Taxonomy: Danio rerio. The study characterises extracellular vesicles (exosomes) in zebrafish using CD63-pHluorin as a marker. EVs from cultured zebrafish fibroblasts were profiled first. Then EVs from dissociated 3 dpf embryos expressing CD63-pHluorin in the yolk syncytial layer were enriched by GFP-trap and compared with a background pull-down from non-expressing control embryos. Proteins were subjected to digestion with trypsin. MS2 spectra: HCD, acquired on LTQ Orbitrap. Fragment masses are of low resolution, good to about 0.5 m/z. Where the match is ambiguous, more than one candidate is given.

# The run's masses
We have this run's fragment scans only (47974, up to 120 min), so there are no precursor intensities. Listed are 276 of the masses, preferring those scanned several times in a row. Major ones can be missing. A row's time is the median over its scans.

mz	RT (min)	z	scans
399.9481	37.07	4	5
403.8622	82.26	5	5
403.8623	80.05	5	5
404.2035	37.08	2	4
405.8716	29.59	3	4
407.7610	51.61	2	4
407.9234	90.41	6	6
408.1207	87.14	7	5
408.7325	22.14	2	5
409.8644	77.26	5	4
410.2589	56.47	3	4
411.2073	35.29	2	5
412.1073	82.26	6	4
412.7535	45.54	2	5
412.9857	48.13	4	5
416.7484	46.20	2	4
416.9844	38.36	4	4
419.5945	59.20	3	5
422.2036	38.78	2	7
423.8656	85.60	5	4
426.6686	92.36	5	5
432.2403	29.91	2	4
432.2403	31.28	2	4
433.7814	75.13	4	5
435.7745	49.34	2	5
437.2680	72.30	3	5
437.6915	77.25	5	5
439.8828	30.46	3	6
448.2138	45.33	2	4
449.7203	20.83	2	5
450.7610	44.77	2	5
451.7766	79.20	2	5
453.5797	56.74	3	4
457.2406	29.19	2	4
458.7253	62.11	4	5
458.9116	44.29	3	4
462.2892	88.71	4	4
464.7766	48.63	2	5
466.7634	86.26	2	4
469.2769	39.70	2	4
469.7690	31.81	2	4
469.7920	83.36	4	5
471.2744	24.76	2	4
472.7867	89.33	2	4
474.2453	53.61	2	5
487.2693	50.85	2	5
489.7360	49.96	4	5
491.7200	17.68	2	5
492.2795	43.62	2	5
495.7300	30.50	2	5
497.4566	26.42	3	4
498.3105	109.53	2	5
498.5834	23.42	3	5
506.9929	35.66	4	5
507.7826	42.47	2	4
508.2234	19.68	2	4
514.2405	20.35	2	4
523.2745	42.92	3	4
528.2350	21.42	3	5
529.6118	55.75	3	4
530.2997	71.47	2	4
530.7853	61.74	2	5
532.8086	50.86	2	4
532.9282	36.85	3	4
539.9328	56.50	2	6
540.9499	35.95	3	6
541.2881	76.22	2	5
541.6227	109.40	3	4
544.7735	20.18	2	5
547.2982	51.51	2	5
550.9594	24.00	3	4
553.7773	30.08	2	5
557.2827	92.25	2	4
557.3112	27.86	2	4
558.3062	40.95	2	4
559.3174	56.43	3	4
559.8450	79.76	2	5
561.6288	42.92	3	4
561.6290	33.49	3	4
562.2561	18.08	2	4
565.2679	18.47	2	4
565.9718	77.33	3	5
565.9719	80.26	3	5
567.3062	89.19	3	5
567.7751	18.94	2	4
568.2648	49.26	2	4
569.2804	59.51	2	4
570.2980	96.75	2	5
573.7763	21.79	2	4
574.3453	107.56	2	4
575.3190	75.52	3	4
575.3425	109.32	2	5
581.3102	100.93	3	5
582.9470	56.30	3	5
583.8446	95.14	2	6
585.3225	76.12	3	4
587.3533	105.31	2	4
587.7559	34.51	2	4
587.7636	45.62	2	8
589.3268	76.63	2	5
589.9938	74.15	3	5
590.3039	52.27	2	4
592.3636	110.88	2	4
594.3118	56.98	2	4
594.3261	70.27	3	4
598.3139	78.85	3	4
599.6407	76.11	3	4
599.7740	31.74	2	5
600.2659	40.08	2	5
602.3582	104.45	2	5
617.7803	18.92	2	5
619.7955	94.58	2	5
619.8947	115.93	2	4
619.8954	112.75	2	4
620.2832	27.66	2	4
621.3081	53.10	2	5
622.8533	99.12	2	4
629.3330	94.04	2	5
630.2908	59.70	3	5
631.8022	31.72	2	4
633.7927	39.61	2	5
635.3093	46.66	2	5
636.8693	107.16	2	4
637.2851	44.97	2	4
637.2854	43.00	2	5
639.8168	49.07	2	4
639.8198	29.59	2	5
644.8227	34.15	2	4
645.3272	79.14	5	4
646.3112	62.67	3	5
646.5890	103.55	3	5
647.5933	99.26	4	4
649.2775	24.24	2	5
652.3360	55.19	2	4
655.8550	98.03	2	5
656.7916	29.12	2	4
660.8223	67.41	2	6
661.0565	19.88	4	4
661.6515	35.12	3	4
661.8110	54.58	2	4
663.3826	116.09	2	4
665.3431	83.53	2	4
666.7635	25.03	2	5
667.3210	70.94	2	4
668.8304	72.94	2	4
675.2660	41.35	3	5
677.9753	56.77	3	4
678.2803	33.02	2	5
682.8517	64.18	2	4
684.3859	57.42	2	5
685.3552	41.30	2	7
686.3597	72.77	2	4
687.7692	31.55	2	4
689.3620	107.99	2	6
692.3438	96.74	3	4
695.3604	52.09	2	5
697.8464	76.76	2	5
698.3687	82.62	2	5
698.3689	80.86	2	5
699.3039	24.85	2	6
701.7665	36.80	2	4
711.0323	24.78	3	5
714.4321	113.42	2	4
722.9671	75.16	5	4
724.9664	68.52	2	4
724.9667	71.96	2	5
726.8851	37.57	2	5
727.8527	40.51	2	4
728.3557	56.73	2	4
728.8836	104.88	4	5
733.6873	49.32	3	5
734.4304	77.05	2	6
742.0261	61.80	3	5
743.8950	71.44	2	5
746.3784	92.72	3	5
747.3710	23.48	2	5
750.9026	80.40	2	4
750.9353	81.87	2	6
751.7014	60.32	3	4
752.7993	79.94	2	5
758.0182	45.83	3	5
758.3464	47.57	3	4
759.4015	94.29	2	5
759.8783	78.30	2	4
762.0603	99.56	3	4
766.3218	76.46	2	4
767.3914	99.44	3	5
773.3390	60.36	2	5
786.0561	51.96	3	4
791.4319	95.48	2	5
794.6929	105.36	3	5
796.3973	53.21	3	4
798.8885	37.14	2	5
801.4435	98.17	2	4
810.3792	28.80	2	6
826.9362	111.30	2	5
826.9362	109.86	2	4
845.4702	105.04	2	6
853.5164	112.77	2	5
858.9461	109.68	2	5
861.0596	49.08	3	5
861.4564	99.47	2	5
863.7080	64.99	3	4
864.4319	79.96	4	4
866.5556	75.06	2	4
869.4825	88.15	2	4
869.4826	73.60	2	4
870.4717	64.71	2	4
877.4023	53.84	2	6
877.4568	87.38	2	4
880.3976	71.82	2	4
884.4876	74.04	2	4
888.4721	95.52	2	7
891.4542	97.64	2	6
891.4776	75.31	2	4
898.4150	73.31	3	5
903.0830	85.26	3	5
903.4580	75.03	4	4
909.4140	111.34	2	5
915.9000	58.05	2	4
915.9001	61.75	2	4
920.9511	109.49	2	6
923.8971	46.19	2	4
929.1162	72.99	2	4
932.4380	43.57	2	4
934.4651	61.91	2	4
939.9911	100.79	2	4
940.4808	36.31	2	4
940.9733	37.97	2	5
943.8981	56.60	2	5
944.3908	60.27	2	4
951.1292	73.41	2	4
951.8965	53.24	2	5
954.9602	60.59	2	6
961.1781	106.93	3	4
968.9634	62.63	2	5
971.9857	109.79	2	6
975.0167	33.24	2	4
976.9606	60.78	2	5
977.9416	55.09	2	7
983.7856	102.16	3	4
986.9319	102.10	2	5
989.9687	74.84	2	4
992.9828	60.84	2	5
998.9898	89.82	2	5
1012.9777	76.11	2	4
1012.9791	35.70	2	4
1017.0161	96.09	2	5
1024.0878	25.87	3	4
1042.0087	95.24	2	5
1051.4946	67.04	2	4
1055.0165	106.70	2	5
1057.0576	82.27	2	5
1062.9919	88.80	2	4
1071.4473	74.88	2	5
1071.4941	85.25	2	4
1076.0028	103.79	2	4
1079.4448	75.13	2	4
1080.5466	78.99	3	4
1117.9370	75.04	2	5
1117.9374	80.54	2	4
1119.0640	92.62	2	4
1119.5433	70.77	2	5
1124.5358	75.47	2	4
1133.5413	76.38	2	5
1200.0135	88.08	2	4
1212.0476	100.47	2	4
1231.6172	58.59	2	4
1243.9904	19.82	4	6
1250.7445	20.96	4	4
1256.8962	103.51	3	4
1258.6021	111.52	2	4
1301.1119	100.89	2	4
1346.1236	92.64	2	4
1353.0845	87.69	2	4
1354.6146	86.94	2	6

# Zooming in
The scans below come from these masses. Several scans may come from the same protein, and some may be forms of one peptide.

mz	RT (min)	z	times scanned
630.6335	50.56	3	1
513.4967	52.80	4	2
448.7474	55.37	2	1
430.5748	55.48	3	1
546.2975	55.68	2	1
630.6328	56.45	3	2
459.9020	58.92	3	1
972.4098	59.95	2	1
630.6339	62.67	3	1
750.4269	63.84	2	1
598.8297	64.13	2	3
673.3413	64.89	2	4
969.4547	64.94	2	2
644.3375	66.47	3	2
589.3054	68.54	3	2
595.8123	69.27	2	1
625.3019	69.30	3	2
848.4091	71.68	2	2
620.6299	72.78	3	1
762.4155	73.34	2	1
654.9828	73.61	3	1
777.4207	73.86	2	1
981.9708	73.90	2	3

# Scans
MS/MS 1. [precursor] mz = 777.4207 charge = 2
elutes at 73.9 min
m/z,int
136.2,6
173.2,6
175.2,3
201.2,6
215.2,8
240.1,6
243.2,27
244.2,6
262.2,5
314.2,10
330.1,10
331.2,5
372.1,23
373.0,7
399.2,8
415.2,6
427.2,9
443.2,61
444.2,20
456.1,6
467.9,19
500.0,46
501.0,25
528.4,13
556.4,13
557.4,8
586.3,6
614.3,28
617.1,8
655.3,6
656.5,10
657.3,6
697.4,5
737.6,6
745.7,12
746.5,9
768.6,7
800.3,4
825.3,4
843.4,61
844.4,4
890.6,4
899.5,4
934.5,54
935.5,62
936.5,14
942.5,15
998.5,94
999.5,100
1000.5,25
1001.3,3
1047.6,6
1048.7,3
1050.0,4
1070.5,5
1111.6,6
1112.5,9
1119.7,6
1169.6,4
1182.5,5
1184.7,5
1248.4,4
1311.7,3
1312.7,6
Top candidate: IEEAIPM[+15.9949]VTGPKPR (0.95)
Protein: a variant or close relative of Vitellogenin 1 (vtg1, Q1LWN2)
Interpreted peaks: 175.2 -> y1+; 655.3 -> y6+; 998.5 -> y9+; 500.0 -> y9++; 1111.6 -> y10+; 1182.5 -> y11+; 1311.7 -> y12+; 656.5 -> y12++; 243.2 -> b2+; 372.1 -> b3+; 443.2 -> b4+; 556.4 -> b5+; 800.3 -> b7+; 899.5 -> b8+; 215.2 -> a2+; 415.2 -> a4+; 528.4 -> a5+; 768.6 -> prec-H2O++; 373.0 -> b3+ 13C; 444.2 -> b4+ 13C

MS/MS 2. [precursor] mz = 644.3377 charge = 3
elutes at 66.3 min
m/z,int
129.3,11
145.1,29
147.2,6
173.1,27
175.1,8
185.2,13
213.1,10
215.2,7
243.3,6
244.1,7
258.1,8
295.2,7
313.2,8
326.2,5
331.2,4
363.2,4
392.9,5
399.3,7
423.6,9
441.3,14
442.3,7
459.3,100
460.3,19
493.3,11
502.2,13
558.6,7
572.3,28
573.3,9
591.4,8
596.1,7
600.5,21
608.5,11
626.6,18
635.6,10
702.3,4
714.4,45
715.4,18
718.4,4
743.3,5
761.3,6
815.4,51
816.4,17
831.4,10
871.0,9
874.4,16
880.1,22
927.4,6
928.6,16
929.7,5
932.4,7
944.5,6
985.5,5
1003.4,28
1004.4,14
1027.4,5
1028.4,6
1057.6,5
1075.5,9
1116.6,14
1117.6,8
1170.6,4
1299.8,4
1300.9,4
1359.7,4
Top candidate: ATN[+0.9840]SEKEIELTAALPSQK (0.95)
Protein: a variant or close relative of Vitellogenin 1 (vtg1, Q1LWN2)
Interpreted peaks: 147.2 -> y1+; 459.3 -> y4+; 572.3 -> y5+; 714.4 -> y7+; 815.4 -> y8+; 928.6 -> y9+; 1057.6 -> y10+; 1170.6 -> y11+; 1299.8 -> y12+; 880.1 -> y16++; 173.1 -> b2+; 761.3 -> b7+; 874.4 -> b8+; 1003.4 -> b9+; 502.2 -> b9++; 1116.6 -> b10+; 1359.7 -> b13+; 258.1 -> y2-NH3+; 441.3 -> y4-H2O+; 871.0 -> y16-H2O++; 743.3 -> b7-H2O+; 985.5 -> b9-H2O+; 493.3 -> b9-H2O++; 600.5 -> b11-H2O++; 145.1 -> a2+; 460.3 -> y4+ 13C; 573.3 -> y5+ 13C; 715.4 -> y7+ 13C; 816.4 -> y8+ 13C; 929.7 -> y9+ 13C; 1004.4 -> b9+ 13C; 1117.6 -> b10+ 13C; 1300.9 -> y12+ 13C

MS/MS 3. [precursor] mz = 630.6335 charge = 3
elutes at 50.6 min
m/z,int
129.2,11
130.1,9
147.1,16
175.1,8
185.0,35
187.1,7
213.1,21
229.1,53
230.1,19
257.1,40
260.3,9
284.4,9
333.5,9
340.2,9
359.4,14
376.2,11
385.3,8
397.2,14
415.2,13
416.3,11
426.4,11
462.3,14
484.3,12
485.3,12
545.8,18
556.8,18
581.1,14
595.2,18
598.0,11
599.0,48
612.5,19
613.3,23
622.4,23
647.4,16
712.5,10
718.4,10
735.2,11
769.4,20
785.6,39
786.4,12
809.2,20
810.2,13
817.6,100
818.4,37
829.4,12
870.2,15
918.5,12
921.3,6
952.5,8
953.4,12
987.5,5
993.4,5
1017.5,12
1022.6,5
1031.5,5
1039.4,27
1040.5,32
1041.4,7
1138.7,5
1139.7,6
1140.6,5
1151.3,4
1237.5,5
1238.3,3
Top candidate: [+26.0157]-TEPNM[+15.9949]HVSSFAYSHIK (0.70); or [+26.0157]-TEPNMH[+15.9949]VSSFAYSHIK (0.05); or [+26.0157]-TEP[+15.9949]NMHVSSFAYSHIK (0.05)
Protein: a variant or close relative of Vitellogenin 1 (vtg1, Q1LWN2)
Interpreted peaks, assuming the first: 147.1 -> y1+; 260.3 -> y2+; 397.2 -> y3+; 484.3 -> y4+; 647.4 -> y5+; 718.4 -> y6+; 952.5 -> y8+; 1039.4 -> y9+; 1138.7 -> y10+; 817.6 -> y14++; 257.1 -> b2+; 426.4 -> b7++; 622.4 -> b11++; 735.2 -> b6-NH3+; 921.3 -> b8-NH3+; 613.3 -> b11-H2O++; 229.1 -> a2+; 129.2 -> b2++ or y1-H2O+

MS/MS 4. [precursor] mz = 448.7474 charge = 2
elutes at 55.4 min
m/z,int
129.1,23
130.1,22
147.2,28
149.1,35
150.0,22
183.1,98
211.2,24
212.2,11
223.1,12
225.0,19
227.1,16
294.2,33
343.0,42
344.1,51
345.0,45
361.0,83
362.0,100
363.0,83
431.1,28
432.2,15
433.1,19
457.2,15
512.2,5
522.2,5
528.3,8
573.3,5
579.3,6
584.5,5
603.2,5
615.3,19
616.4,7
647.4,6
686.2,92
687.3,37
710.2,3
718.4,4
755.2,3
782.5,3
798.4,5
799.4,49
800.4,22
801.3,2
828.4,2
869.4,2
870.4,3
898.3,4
Top candidate: PLASAYFK (0.99)
Protein: a variant or close relative of Vitellogenin 1 (vtg1, Q1LWN2)
Interpreted peaks: 147.2 -> y1+; 294.2 -> y2+; 457.2 -> y3+; 528.3 -> y4+; 615.3 -> y5+; 686.2 -> y6+; 344.1 -> y6++; 799.4 -> y7+; 211.2 -> b2+; 603.2 -> b6+; 129.1 -> y1-H2O+; 782.5 -> y7-NH3+; 183.1 -> a2+; 616.4 -> y5+ 13C; 687.3 -> y6+ 13C; 800.4 -> y7+ 13C

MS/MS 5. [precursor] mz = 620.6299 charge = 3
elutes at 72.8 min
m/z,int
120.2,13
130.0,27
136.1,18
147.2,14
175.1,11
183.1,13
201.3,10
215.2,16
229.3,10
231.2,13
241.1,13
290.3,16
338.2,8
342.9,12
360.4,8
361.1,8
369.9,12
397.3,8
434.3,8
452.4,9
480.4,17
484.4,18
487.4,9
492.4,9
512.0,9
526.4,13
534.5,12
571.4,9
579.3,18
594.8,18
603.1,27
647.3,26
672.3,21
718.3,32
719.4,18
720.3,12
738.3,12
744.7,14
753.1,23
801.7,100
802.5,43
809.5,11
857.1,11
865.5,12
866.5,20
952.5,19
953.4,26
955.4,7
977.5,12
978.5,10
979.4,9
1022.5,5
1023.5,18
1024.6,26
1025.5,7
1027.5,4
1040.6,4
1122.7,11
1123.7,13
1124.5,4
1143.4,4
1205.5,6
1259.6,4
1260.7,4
Top candidate: [+27.9949]-TEPNMHVASFAYSHIK (0.50); or T[+27.9949]EPNMHVASFAYSHIK (0.40)
Protein: a variant or close relative of Vitellogenin 1 (vtg1, Q1LWN2)
Interpreted peaks, assuming the first: 147.2 -> y1+; 397.3 -> y3+; 484.4 -> y4+; 647.3 -> y5+; 718.3 -> y6+; 865.5 -> y7+; 952.5 -> y8+; 1023.5 -> y9+; 1122.7 -> y10+; 1259.6 -> y11+; 753.1 -> y13++; 801.7 -> y14++; 130.0 -> b1+; 738.3 -> b6+; 241.1 -> b2-H2O+; 338.2 -> b3-H2O+; 231.2 -> a2+; 534.5 -> b14+++ or y14+++; 120.2 -> immonium F; 136.1 -> immonium Y; 719.4 -> y6+ 13C; 1260.7 -> y11+ 13C

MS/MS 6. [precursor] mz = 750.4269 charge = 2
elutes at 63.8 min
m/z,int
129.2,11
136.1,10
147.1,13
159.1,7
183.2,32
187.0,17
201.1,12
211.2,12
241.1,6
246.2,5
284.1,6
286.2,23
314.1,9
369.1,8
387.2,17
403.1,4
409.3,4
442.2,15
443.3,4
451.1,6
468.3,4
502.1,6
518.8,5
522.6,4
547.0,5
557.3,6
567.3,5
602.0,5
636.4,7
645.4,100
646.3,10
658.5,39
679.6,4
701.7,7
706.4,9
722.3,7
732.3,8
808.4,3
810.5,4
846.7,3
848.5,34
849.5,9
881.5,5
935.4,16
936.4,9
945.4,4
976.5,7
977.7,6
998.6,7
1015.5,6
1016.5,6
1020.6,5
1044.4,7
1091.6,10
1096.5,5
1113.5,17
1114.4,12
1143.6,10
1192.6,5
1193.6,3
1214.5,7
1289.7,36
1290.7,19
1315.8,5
Top candidate: [+26.0157]-ALPTDKPLASAYVK (0.85)
Protein: a variant or close relative of Vitellogenin 1 (vtg1, Q1LWN2)
Interpreted peaks: 147.1 -> y1+; 246.2 -> y2+; 567.3 -> y5+; 848.5 -> y8+; 976.5 -> y9+; 1192.6 -> y11+; 1289.7 -> y12+; 645.4 -> y12++; 211.2 -> b2+; 1020.6 -> b10+; 129.2 -> y1-H2O+; 732.3 -> b7-NH3+; 183.2 -> a2+; 1091.6 -> y10+ or b11+; 136.1 -> immonium Y; 849.5 -> y8+ 13C; 1193.6 -> y11+ 13C; 1290.7 -> y12+ 13C

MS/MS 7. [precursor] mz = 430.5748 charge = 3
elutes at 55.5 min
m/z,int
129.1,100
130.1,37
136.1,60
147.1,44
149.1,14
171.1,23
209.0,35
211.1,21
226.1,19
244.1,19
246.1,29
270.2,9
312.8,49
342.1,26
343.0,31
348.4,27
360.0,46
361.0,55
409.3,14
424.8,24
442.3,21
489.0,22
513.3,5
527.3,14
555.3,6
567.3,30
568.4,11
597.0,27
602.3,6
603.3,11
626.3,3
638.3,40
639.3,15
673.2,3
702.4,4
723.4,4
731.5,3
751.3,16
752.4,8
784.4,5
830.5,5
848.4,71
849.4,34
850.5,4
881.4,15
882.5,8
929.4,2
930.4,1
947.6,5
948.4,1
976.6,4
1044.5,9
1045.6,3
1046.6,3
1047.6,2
Compared with scan 6, the neutral mass is about 210.14 Da lighter. The peaks in common include that scan's y1+, y2+, y5+, y8+ and y9+.
Top candidate: PTDKPLASAYVK (0.99)
Protein: a variant or close relative of Vitellogenin 1 (vtg1, Q1LWN2)
Interpreted peaks: 147.1 -> y1+; 246.1 -> y2+; 409.3 -> y3+; 567.3 -> y5+; 638.3 -> y6+; 751.3 -> y7+; 848.4 -> y8+; 976.6 -> y9+; 489.0 -> y9++; 597.0 -> y11++; 442.3 -> b4+; 270.2 -> b5++; 723.4 -> b7+; 881.4 -> b9+; 1044.5 -> b10+; 129.1 -> y1-H2O+; 830.5 -> y8-H2O+; 171.1 -> a2+; 136.1 -> immonium Y; 568.4 -> y5+ 13C; 639.3 -> y6+ 13C; 752.4 -> y7+ 13C; 849.4 -> y8+ 13C; 882.5 -> b9+ 13C; 1045.6 -> b10+ 13C

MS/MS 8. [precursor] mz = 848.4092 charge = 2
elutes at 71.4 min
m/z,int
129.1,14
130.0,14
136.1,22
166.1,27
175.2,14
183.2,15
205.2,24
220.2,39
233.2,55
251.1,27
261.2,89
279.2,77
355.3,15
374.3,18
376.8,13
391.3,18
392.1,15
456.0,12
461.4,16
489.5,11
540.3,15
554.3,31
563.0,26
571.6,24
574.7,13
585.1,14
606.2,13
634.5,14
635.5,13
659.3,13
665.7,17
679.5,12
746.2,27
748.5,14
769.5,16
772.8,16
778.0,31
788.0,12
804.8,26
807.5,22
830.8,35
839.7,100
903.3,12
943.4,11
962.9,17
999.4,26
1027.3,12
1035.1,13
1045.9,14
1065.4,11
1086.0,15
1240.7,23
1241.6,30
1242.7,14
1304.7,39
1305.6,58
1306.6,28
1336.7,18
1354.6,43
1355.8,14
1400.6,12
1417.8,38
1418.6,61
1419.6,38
Top candidate: [+42.0106]-VHLSAM[+15.9949]TENTYLMK (0.70)
Protein: a variant or close relative of Vitellogenin 1 (vtg1, Q1LWN2), if the peptide is right
Interpreted peaks: 391.3 -> y3+; 554.3 -> y4+; 769.5 -> y6+; 999.4 -> y8+; 1304.7 -> y11+; 1417.8 -> y12+; 778.0 -> y13++; 279.2 -> b2+; 1305.6 -> b11+; 1418.6 -> b12+; 129.1 -> y1-H2O+; 261.2 -> b2-H2O+; 461.4 -> b4-H2O+; 679.5 -> b6-H2O+; 251.1 -> a2+; 374.3 -> b3-H2O+ or y3-NH3+; 1400.6 -> b12-H2O+ or y12-NH3+; 839.7 -> prec-H2O++; 136.1 -> immonium Y; 1306.6 -> b11+ 13C; 1419.6 -> b12+ 13C

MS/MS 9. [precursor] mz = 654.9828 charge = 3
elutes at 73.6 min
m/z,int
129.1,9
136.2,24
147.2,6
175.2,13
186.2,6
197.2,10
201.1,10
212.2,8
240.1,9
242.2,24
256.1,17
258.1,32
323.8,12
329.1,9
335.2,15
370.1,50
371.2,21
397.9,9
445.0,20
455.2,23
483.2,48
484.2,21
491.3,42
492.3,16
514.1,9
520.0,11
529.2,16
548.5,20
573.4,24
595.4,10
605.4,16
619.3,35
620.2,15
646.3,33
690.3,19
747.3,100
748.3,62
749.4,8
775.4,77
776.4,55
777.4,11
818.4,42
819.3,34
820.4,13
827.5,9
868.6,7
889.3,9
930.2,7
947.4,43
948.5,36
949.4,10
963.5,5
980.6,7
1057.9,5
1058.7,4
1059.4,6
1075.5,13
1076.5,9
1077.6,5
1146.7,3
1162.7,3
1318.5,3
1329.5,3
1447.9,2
Top candidate: [+26.0157]-TQNIYELQEAGAQGVC[+57.0215]R (0.90)
Protein: a variant or close relative of Vitellogenin 1 (vtg1, Q1LWN2)
Interpreted peaks: 175.2 -> y1+; 335.2 -> y2+; 491.3 -> y4+; 619.3 -> y5+; 690.3 -> y6+; 747.3 -> y7+; 818.4 -> y8+; 947.4 -> y9+; 1075.5 -> y10+; 256.1 -> b2+; 370.1 -> b3+; 483.2 -> b4+; 242.2 -> b4++; 646.3 -> b5+; 323.8 -> b5++; 775.4 -> b6+; 445.0 -> b7++; 573.4 -> b9++; 529.2 -> y10-H2O++; 136.2 -> immonium Y; 484.2 -> b4+ 13C; 492.3 -> y4+ 13C; 620.2 -> y5+ 13C; 748.3 -> y7+ 13C; 1076.5 -> y10+ 13C

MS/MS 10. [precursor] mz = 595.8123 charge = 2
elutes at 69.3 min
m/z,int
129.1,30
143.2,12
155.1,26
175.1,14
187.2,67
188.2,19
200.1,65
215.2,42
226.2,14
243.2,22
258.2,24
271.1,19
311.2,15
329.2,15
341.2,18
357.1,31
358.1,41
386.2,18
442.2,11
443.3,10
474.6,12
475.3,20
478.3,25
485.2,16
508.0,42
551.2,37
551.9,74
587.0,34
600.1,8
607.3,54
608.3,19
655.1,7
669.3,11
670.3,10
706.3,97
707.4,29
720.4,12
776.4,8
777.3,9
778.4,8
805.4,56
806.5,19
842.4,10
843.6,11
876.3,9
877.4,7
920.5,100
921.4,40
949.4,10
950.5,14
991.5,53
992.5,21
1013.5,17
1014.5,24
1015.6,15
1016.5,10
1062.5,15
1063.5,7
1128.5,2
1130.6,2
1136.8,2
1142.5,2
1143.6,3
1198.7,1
Top candidate: GAAADVVEFGVR (0.99)
Protein: a variant or close relative of Vitellogenin 1 (vtg1, Q1LWN2)
Interpreted peaks: 175.1 -> y1+; 478.3 -> y4+; 607.3 -> y5+; 706.3 -> y6+; 805.4 -> y7+; 920.5 -> y8+; 991.5 -> y9+; 1062.5 -> y10+; 129.1 -> b2+; 200.1 -> b3+; 271.1 -> b4+; 386.2 -> b5+; 485.2 -> b6+; 842.4 -> b9-H2O+; 243.2 -> a4+; 358.1 -> a5+; 587.0 -> prec-H2O++; 608.3 -> y5+ 13C; 707.4 -> y6+ 13C; 806.5 -> y7+ 13C; 921.4 -> y8+ 13C; 992.5 -> y9+ 13C; 1063.5 -> y10+ 13C

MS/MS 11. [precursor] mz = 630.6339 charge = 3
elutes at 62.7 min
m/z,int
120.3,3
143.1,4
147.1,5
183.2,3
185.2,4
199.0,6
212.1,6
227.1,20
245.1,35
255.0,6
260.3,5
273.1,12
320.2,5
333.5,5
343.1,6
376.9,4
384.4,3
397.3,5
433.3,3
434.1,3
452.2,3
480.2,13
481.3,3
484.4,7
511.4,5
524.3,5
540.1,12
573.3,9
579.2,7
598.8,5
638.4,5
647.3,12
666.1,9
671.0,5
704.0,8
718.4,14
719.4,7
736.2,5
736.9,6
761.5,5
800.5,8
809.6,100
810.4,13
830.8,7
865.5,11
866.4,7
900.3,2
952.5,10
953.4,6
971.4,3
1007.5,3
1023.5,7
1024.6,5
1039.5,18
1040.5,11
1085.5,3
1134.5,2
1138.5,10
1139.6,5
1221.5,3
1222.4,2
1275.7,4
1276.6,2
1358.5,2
Top candidate: [+42.0106]-TEPNMHVSSFAYSHIK (0.85)
Protein: a variant or close relative of Vitellogenin 1 (vtg1, Q1LWN2)
Interpreted peaks: 147.1 -> y1+; 260.3 -> y2+; 397.3 -> y3+; 484.4 -> y4+; 647.3 -> y5+; 718.4 -> y6+; 865.5 -> y7+; 433.3 -> y7++; 952.5 -> y8+; 1039.5 -> y9+; 1138.5 -> y10+; 1275.7 -> y11+; 638.4 -> y11++; 809.6 -> y14++; 540.1 -> y14+++; 273.1 -> b2+; 800.5 -> y14-H2O++; 255.0 -> b2-H2O+; 1007.5 -> b9-H2O+; 245.1 -> a2+; 719.4 -> y6+ 13C; 866.4 -> y7+ 13C; 953.4 -> y8+ 13C; 1040.5 -> y9+ 13C; 1139.6 -> y10+ 13C; 1276.6 -> y11+ 13C

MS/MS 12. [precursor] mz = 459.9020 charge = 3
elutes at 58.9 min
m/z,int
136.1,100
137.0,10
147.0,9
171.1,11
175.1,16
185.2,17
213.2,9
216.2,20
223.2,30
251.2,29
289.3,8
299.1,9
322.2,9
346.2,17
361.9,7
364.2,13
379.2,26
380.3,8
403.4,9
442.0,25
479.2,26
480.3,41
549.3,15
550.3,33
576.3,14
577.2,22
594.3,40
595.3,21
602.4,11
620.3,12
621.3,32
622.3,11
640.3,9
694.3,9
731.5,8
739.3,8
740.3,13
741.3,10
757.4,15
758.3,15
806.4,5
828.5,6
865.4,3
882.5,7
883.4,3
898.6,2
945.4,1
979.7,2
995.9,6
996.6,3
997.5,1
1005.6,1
Top candidate: HILN[+0.9840]AAYNTGFR (0.98)
Protein: a variant or close relative of Vitellogenin 1 (vtg1, Q1LWN2)
Interpreted peaks: 175.1 -> y1+; 322.2 -> y2+; 379.2 -> y3+; 480.3 -> y4+; 594.3 -> y5+; 757.4 -> y6+; 828.5 -> y7+; 251.2 -> b2+; 364.2 -> b3+; 479.2 -> b4+; 550.3 -> b5+; 621.3 -> b6+; 898.6 -> b8+; 602.4 -> b11++; 576.3 -> y5-H2O+; 577.2 -> y5-NH3+; 739.3 -> y6-H2O+; 740.3 -> y6-NH3+; 346.2 -> b3-H2O+; 223.2 -> a2+; 136.1 -> immonium Y; 380.3 -> y3+ 13C; 595.3 -> y5+ 13C; 622.3 -> b6+ 13C

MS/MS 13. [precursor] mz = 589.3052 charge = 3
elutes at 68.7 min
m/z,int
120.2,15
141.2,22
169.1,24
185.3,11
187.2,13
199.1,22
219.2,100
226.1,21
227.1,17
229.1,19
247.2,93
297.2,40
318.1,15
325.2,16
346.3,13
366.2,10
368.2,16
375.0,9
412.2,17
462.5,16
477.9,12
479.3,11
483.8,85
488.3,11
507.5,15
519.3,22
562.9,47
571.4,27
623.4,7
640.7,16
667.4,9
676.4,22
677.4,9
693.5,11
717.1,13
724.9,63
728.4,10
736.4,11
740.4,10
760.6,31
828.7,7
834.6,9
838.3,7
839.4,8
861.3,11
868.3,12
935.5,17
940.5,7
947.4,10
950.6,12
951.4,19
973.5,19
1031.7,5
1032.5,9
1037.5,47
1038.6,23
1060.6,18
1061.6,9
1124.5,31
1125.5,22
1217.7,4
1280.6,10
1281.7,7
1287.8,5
Top candidate: no confident match

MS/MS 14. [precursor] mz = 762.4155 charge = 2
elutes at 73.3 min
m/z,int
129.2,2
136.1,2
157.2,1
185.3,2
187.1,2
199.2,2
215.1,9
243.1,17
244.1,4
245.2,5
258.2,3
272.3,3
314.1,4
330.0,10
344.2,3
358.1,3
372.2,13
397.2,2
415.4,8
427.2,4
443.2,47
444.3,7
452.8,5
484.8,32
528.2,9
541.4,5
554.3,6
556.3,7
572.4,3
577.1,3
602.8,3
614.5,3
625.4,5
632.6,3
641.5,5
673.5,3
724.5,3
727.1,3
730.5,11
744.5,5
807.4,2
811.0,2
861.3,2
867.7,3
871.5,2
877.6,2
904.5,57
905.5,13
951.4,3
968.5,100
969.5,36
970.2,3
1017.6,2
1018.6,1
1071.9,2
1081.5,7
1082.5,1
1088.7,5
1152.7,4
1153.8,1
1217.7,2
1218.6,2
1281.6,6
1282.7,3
Top candidate: IEEAIPMVSGPKPR (0.99)
Protein: a variant or close relative of Vitellogenin 1 (vtg1, Q1LWN2)
Interpreted peaks: 272.3 -> y2+; 554.3 -> y5+; 871.5 -> y8+; 968.5 -> y9+; 484.8 -> y9++; 541.4 -> y10++; 1152.7 -> y11+; 1281.6 -> y12+; 243.1 -> b2+; 372.2 -> b3+; 443.2 -> b4+; 556.3 -> b5+; 951.4 -> y9-NH3+; 215.1 -> a2+; 344.2 -> a3+; 528.2 -> a5+; 625.4 -> a6+; 444.3 -> b4+ 13C; 969.5 -> y9+ 13C; 1153.8 -> y11+ 13C; 1282.7 -> y12+ 13C

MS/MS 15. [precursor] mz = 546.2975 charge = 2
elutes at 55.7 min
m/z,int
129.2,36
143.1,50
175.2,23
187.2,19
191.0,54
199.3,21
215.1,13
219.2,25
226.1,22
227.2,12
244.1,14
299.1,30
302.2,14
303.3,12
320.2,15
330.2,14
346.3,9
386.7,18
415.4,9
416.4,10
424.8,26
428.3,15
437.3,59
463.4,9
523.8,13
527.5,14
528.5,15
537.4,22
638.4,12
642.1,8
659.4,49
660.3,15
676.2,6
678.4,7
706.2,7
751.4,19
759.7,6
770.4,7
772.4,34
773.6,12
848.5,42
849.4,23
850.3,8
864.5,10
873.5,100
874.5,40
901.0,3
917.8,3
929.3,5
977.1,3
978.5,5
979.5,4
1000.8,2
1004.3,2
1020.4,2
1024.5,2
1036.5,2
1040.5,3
Top candidate: SMTLDQLKR (0.99)
Protein: a variant or close relative of Vitellogenin 1 (vtg1, Q1LWN2)
Interpreted peaks: 175.2 -> y1+; 416.4 -> y3+; 659.4 -> y5+; 330.2 -> y5++; 772.4 -> y6+; 386.7 -> y6++; 873.5 -> y7+; 437.3 -> y7++; 219.2 -> b2+; 320.2 -> b3+; 676.2 -> b6+; 428.3 -> y7-H2O++; 302.2 -> b3-H2O+; 191.0 -> a2+; 537.4 -> prec-H2O++; 660.3 -> y5+ 13C; 773.6 -> y6+ 13C; 874.5 -> y7+ 13C

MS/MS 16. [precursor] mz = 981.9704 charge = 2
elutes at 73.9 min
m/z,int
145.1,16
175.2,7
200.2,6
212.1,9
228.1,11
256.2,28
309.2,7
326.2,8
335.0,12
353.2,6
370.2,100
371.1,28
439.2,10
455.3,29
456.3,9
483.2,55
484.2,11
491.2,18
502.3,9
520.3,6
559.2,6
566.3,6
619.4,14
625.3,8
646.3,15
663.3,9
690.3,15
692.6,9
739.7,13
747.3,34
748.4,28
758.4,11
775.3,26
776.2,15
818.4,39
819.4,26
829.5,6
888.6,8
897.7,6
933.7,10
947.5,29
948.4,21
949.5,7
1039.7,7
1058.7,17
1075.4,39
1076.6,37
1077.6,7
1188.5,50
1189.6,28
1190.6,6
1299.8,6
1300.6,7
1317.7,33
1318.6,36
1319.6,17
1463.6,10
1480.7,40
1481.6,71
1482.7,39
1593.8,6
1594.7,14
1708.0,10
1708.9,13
Same neutral mass as scan 9, in a different charge state and at about the same time. Recurring here: scan 9's y2+, y4+, y5+, y6+, y7+, y8+, y9+ and y10+.
Top candidate: [+26.0157]-TQNIYELQEAGAQGVC[+57.0215]R (0.90)
Protein: a variant or close relative of Vitellogenin 1 (vtg1, Q1LWN2)
Interpreted peaks: 175.2 -> y1+; 335.0 -> y2+; 491.2 -> y4+; 619.4 -> y5+; 690.3 -> y6+; 747.3 -> y7+; 818.4 -> y8+; 947.5 -> y9+; 1075.4 -> y10+; 1188.5 -> y11+; 1317.7 -> y12+; 1480.7 -> y13+; 1593.8 -> y14+; 256.2 -> b2+; 370.2 -> b3+; 483.2 -> b4+; 646.3 -> b5+; 775.3 -> b6+; 888.6 -> b7+; 1300.6 -> y12-NH3+; 1463.6 -> y13-NH3+; 353.2 -> b3-NH3+; 758.4 -> b6-NH3+; 228.1 -> a2+; 455.3 -> a4+; 371.1 -> b3+ 13C; 484.2 -> b4+ 13C; 776.2 -> b6+ 13C; 819.4 -> y8+ 13C; 948.4 -> y9+ 13C; 1189.6 -> y11+ 13C

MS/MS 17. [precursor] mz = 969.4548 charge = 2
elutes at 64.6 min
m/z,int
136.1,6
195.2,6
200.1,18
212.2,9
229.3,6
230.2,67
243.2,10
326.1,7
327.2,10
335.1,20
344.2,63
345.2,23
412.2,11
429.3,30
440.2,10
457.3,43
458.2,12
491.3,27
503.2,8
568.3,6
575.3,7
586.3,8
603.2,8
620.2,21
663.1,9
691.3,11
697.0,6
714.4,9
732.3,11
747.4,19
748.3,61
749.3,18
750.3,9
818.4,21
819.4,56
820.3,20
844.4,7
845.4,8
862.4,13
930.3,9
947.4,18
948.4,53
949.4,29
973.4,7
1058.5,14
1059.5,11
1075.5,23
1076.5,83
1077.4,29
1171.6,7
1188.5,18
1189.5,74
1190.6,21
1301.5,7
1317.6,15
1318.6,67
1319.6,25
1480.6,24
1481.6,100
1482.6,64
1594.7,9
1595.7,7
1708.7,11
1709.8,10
Top candidate: TQNIYELQEAGAQ[+0.9840]GVC[+57.0215]R (0.98)
Protein: a variant or close relative of Vitellogenin 1 (vtg1, Q1LWN2)
Interpreted peaks: 335.1 -> y2+; 491.3 -> y4+; 691.3 -> y6+; 748.3 -> y7+; 819.4 -> y8+; 948.4 -> y9+; 1076.5 -> y10+; 1189.5 -> y11+; 1318.6 -> y12+; 1481.6 -> y13+; 1594.7 -> y14+; 1708.7 -> y15+; 230.2 -> b2+; 344.2 -> b3+; 457.3 -> b4+; 749.3 -> b6+; 862.4 -> b7+; 1190.6 -> b10+; 1058.5 -> y10-H2O+; 1171.6 -> y11-H2O+; 586.3 -> y11-H2O++; 212.2 -> b2-H2O+; 326.1 -> b3-H2O+; 327.2 -> b3-NH3+; 440.2 -> b4-NH3+; 732.3 -> b6-NH3+; 844.4 -> b7-H2O+; 845.4 -> b7-NH3+; 973.4 -> b8-NH3+; 429.3 -> a4+; 620.2 -> y5+ or b5+; 136.1 -> immonium Y; 458.2 -> b4+ 13C; 750.3 -> b6+ 13C; 820.3 -> y8+ 13C; 949.4 -> y9+ 13C; 1077.4 -> y10+ 13C; 1319.6 -> y12+ 13C; 1482.6 -> y13+ 13C; 1595.7 -> y14+ 13C; 1709.8 -> y15+ 13C

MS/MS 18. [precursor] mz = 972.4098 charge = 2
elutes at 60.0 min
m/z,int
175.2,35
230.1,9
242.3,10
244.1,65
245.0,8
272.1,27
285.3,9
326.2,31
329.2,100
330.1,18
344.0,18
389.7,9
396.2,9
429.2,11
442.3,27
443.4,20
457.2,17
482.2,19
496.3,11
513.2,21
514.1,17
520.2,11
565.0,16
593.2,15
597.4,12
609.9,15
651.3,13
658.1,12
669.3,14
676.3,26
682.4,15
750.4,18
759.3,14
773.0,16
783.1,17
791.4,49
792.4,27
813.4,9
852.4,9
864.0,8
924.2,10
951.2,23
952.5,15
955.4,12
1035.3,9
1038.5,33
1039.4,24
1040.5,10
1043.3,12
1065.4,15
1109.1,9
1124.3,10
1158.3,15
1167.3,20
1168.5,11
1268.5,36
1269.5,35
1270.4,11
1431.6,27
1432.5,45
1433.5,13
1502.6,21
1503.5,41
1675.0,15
Top candidate: [+57.0215]-DVGLAYTESC[+57.0215]PEC[+57.0215]TER (0.55); or D[+57.0215]VGLAYTESC[+57.0215]PEC[+57.0215]TER (0.15)
Protein: a variant or close relative of Vitellogenin 1 (vtg1, Q1LWN2), if the peptide is right
Interpreted peaks, assuming the first: 175.2 -> y1+; 565.0 -> y4+; 791.4 -> y6+; 951.2 -> y7+; 1038.5 -> y8+; 1167.3 -> y9+; 1268.5 -> y10+; 1431.6 -> y11+; 1502.6 -> y12+; 272.1 -> b2+; 329.2 -> b3+; 442.3 -> b4+; 513.2 -> b5+; 676.3 -> b6+; 658.1 -> b6-H2O+; 759.3 -> b7-H2O+; 244.1 -> a2+; 792.4 -> y6+ 13C; 1039.4 -> y8+ 13C; 1168.5 -> y9+ 13C; 1269.5 -> y10+ 13C

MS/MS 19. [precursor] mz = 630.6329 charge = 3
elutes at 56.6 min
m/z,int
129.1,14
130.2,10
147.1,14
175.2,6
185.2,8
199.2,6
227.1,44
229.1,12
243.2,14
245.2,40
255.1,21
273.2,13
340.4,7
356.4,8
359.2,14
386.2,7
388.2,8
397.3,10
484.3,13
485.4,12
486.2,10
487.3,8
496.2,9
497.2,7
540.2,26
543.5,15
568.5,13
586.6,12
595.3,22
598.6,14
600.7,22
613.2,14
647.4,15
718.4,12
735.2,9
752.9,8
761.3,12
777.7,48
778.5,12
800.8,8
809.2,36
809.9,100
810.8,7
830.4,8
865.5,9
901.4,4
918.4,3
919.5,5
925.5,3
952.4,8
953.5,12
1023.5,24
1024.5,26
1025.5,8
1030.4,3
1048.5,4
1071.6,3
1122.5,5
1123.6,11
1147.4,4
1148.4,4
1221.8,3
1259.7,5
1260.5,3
Top candidate: [+42.0106]-TEPNM[+15.9949]HVASFAYSHIK (0.50); or [+42.0106]-TEP[+15.9949]NMHVASFAYSHIK (0.40)
Protein: a variant or close relative of Vitellogenin 1 (vtg1, Q1LWN2)
Interpreted peaks, assuming the first: 147.1 -> y1+; 397.3 -> y3+; 199.2 -> y3++; 647.4 -> y5+; 718.4 -> y6+; 865.5 -> y7+; 952.4 -> y8+; 1023.5 -> y9+; 1122.5 -> y10+; 1259.7 -> y11+; 761.3 -> y13++; 809.2 -> y14++; 540.2 -> y14+++; 273.2 -> b2+; 586.6 -> b10++; 129.1 -> y1-H2O+; 255.1 -> b2-H2O+; 245.2 -> a2+; 484.3 -> b4+ or y4+; 613.2 -> b5-H2O+ or b11-H2O++; 1260.5 -> y11+ 13C

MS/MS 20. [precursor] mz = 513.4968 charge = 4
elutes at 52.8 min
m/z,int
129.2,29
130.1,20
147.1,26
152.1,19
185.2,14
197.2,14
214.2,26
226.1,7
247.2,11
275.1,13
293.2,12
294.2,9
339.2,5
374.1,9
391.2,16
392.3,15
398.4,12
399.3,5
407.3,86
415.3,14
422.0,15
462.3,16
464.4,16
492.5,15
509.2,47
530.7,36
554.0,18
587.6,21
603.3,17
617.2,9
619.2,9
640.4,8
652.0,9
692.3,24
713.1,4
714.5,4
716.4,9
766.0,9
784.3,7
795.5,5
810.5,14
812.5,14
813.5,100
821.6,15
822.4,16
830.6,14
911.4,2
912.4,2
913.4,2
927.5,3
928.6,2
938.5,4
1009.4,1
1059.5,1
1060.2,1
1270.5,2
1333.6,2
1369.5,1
Top candidate: [+42.0106]-HLVENNKDMVHDDAPFK (0.85)
Protein: a variant or close relative of Vitellogenin 1 (vtg1, Q1LWN2)
Interpreted peaks: 294.2 -> y2+; 391.2 -> y3+; 462.3 -> y4+; 692.3 -> y6+; 415.3 -> y7++; 1059.5 -> y9+; 652.0 -> y11++; 766.0 -> y13++; 830.6 -> y14++; 293.2 -> b2+; 492.5 -> b12+++; 795.5 -> b13++; 129.2 -> y1-H2O+; 812.5 -> y7-NH3+; 927.5 -> y16-H2O++; 275.1 -> b2-H2O+; 152.1 -> a1+; 147.1 -> y1+ or b2++; 374.1 -> y3-NH3+ or b3-H2O+; 530.7 -> y9++ or b13+++; 603.3 -> b10-NH3++ or b10-H2O++; 509.2 -> prec-H2O++++

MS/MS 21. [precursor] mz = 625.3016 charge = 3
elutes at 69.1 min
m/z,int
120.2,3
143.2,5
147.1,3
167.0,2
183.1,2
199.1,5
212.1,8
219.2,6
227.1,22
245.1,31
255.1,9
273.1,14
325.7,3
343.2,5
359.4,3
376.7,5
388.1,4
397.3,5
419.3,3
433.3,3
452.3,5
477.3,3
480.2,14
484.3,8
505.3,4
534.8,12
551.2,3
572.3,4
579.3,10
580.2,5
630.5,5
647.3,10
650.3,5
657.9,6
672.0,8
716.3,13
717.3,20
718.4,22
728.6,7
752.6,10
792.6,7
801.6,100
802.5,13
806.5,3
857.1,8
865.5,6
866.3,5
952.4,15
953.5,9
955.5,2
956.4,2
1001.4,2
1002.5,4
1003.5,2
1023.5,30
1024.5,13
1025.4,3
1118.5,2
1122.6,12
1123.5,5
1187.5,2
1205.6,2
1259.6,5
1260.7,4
Top candidate: [+42.0106]-TEPNMHVASFAYSHIK (0.85)
Protein: a variant or close relative of Vitellogenin 1 (vtg1, Q1LWN2)
Interpreted peaks: 147.1 -> y1+; 397.3 -> y3+; 199.1 -> y3++; 647.3 -> y5+; 718.4 -> y6+; 865.5 -> y7+; 433.3 -> y7++; 952.4 -> y8+; 1023.5 -> y9+; 1122.6 -> y10+; 1259.6 -> y11+; 801.6 -> y14++; 534.8 -> y14+++; 273.1 -> b2+; 376.7 -> b6++; 505.3 -> b9++; 579.3 -> b10++; 857.1 -> y15-H2O++; 255.1 -> b2-H2O+; 245.1 -> a2+; 953.5 -> y8+ 13C; 1024.5 -> y9+ 13C; 1123.5 -> y10+ 13C; 1260.7 -> y11+ 13C

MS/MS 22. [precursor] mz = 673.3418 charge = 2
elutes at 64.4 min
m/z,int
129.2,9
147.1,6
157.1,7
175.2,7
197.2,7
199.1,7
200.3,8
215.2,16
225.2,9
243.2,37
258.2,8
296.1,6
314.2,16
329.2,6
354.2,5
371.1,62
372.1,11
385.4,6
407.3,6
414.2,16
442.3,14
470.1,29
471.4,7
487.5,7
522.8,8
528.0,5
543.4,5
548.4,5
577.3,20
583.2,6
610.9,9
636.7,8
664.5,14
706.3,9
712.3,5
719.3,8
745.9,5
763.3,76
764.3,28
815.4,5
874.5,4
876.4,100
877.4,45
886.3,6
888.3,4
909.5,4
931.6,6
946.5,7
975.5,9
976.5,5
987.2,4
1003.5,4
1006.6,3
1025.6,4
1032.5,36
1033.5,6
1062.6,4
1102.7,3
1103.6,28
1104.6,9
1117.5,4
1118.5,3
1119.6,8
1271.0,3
Top candidate: [+42.0106]-AEAGVLGEYPAAR (0.75)
Protein: a variant or close relative of Vitellogenin 1 (vtg1, Q1LWN2), if the peptide is right
Interpreted peaks: 175.2 -> y1+; 414.2 -> y4+; 577.3 -> y5+; 706.3 -> y6+; 763.3 -> y7+; 876.4 -> y8+; 975.5 -> y9+; 1032.5 -> y10+; 1103.6 -> y11+; 243.2 -> b2+; 314.2 -> b3+; 371.1 -> b4+; 470.1 -> b5+; 583.2 -> b6+; 157.1 -> y1-H2O+; 225.2 -> b2-H2O+; 296.1 -> b3-H2O+; 215.2 -> a2+; 442.3 -> a5+; 664.5 -> prec-H2O++; 372.1 -> b4+ 13C; 764.3 -> y7+ 13C; 877.4 -> y8+ 13C; 976.5 -> y9+ 13C; 1033.5 -> y10+ 13C; 1104.6 -> y11+ 13C

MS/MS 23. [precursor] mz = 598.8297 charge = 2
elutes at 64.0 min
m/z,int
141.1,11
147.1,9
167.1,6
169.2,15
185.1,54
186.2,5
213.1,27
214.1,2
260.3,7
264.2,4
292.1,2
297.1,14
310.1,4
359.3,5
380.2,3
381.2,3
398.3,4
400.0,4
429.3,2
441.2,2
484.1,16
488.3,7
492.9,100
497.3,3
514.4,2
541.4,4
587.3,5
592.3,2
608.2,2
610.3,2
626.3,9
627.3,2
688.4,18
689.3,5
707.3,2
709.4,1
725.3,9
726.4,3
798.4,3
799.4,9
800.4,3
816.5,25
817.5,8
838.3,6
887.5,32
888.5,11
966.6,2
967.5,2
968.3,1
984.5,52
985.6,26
Top candidate: [+26.0157]-DAPAQTVEVLK (0.80)
Protein: a variant or close relative of Vitellogenin 1 (vtg1, Q1LWN2), if the peptide is right
Interpreted peaks: 147.1 -> y1+; 260.3 -> y2+; 359.3 -> y3+; 488.3 -> y4+; 587.3 -> y5+; 688.4 -> y6+; 816.5 -> y7+; 887.5 -> y8+; 984.5 -> y9+; 492.9 -> y9++; 213.1 -> b2+; 310.1 -> b3+; 381.2 -> b4+; 610.3 -> b6+; 709.4 -> b7+; 838.3 -> b8+; 798.4 -> y7-H2O+; 799.4 -> y7-NH3+; 966.6 -> y9-H2O+; 484.1 -> y9-H2O++; 292.1 -> b3-H2O+; 592.3 -> b6-H2O+; 185.1 -> a2+; 689.3 -> y6+ 13C; 800.4 -> y7-NH3+ 13C; 817.5 -> y7+ 13C; 888.5 -> y8+ 13C; 985.6 -> y9+ 13C

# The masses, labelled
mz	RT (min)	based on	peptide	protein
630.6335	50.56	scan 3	[+26.0157]-TEPNM[+15.9949]HVSSFAYSHIK (site uncertain)	a variant or close relative of vtg1
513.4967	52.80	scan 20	[+42.0106]-HLVENNKDMVHDDAPFK	a variant or close relative of vtg1
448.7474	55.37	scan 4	PLASAYFK	a variant or close relative of vtg1
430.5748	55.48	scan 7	PTDKPLASAYVK	a variant or close relative of vtg1
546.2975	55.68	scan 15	SMTLDQLKR	a variant or close relative of vtg1
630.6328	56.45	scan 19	[+42.0106]-TEPNM[+15.9949]HVASFAYSHIK (site uncertain)	a variant or close relative of vtg1
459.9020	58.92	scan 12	HILN[+0.9840]AAYNTGFR	a variant or close relative of vtg1
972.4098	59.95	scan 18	[+57.0215]-DVGLAYTESC[+57.0215]PEC[+57.0215]TER (uncertain)	a variant or close relative of vtg1, if the peptide is right
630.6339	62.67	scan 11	[+42.0106]-TEPNMHVSSFAYSHIK	a variant or close relative of vtg1
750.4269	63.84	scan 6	[+26.0157]-ALPTDKPLASAYVK	a variant or close relative of vtg1
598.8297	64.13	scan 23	[+26.0157]-DAPAQTVEVLK (uncertain)	a variant or close relative of vtg1, if the peptide is right
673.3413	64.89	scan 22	[+42.0106]-AEAGVLGEYPAAR (uncertain)	a variant or close relative of vtg1, if the peptide is right
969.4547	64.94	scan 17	TQNIYELQEAGAQ[+0.9840]GVC[+57.0215]R	a variant or close relative of vtg1
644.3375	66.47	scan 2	ATN[+0.9840]SEKEIELTAALPSQK	a variant or close relative of vtg1
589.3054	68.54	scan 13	unknown	-
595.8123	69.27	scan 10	GAAADVVEFGVR	a variant or close relative of vtg1
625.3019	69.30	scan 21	[+42.0106]-TEPNMHVASFAYSHIK	a variant or close relative of vtg1
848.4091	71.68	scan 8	[+42.0106]-VHLSAM[+15.9949]TENTYLMK (uncertain)	a variant or close relative of vtg1, if the peptide is right
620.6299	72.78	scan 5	[+27.9949]-TEPNMHVASFAYSHIK (site uncertain)	a variant or close relative of vtg1
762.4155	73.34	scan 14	IEEAIPMVSGPKPR	a variant or close relative of vtg1
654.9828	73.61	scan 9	[+26.0157]-TQNIYELQEAGAQGVC[+57.0215]R	a variant or close relative of vtg1
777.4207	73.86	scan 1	IEEAIPM[+15.9949]VTGPKPR	a variant or close relative of vtg1
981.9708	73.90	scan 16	[+26.0157]-TQNIYELQEAGAQGVC[+57.0215]R	a variant or close relative of vtg1

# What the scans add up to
- Scans 1, 2, 3, 4, 5, 6, 7, 9, 10, 11, 12, 14, 15, 16, 17, 19, 20 and 21: 13 peptides of Vitellogenin 1 (vtg1, Q1LWN2) or of its close relatives. Scans 8, 18, 22 and 23 may belong here too.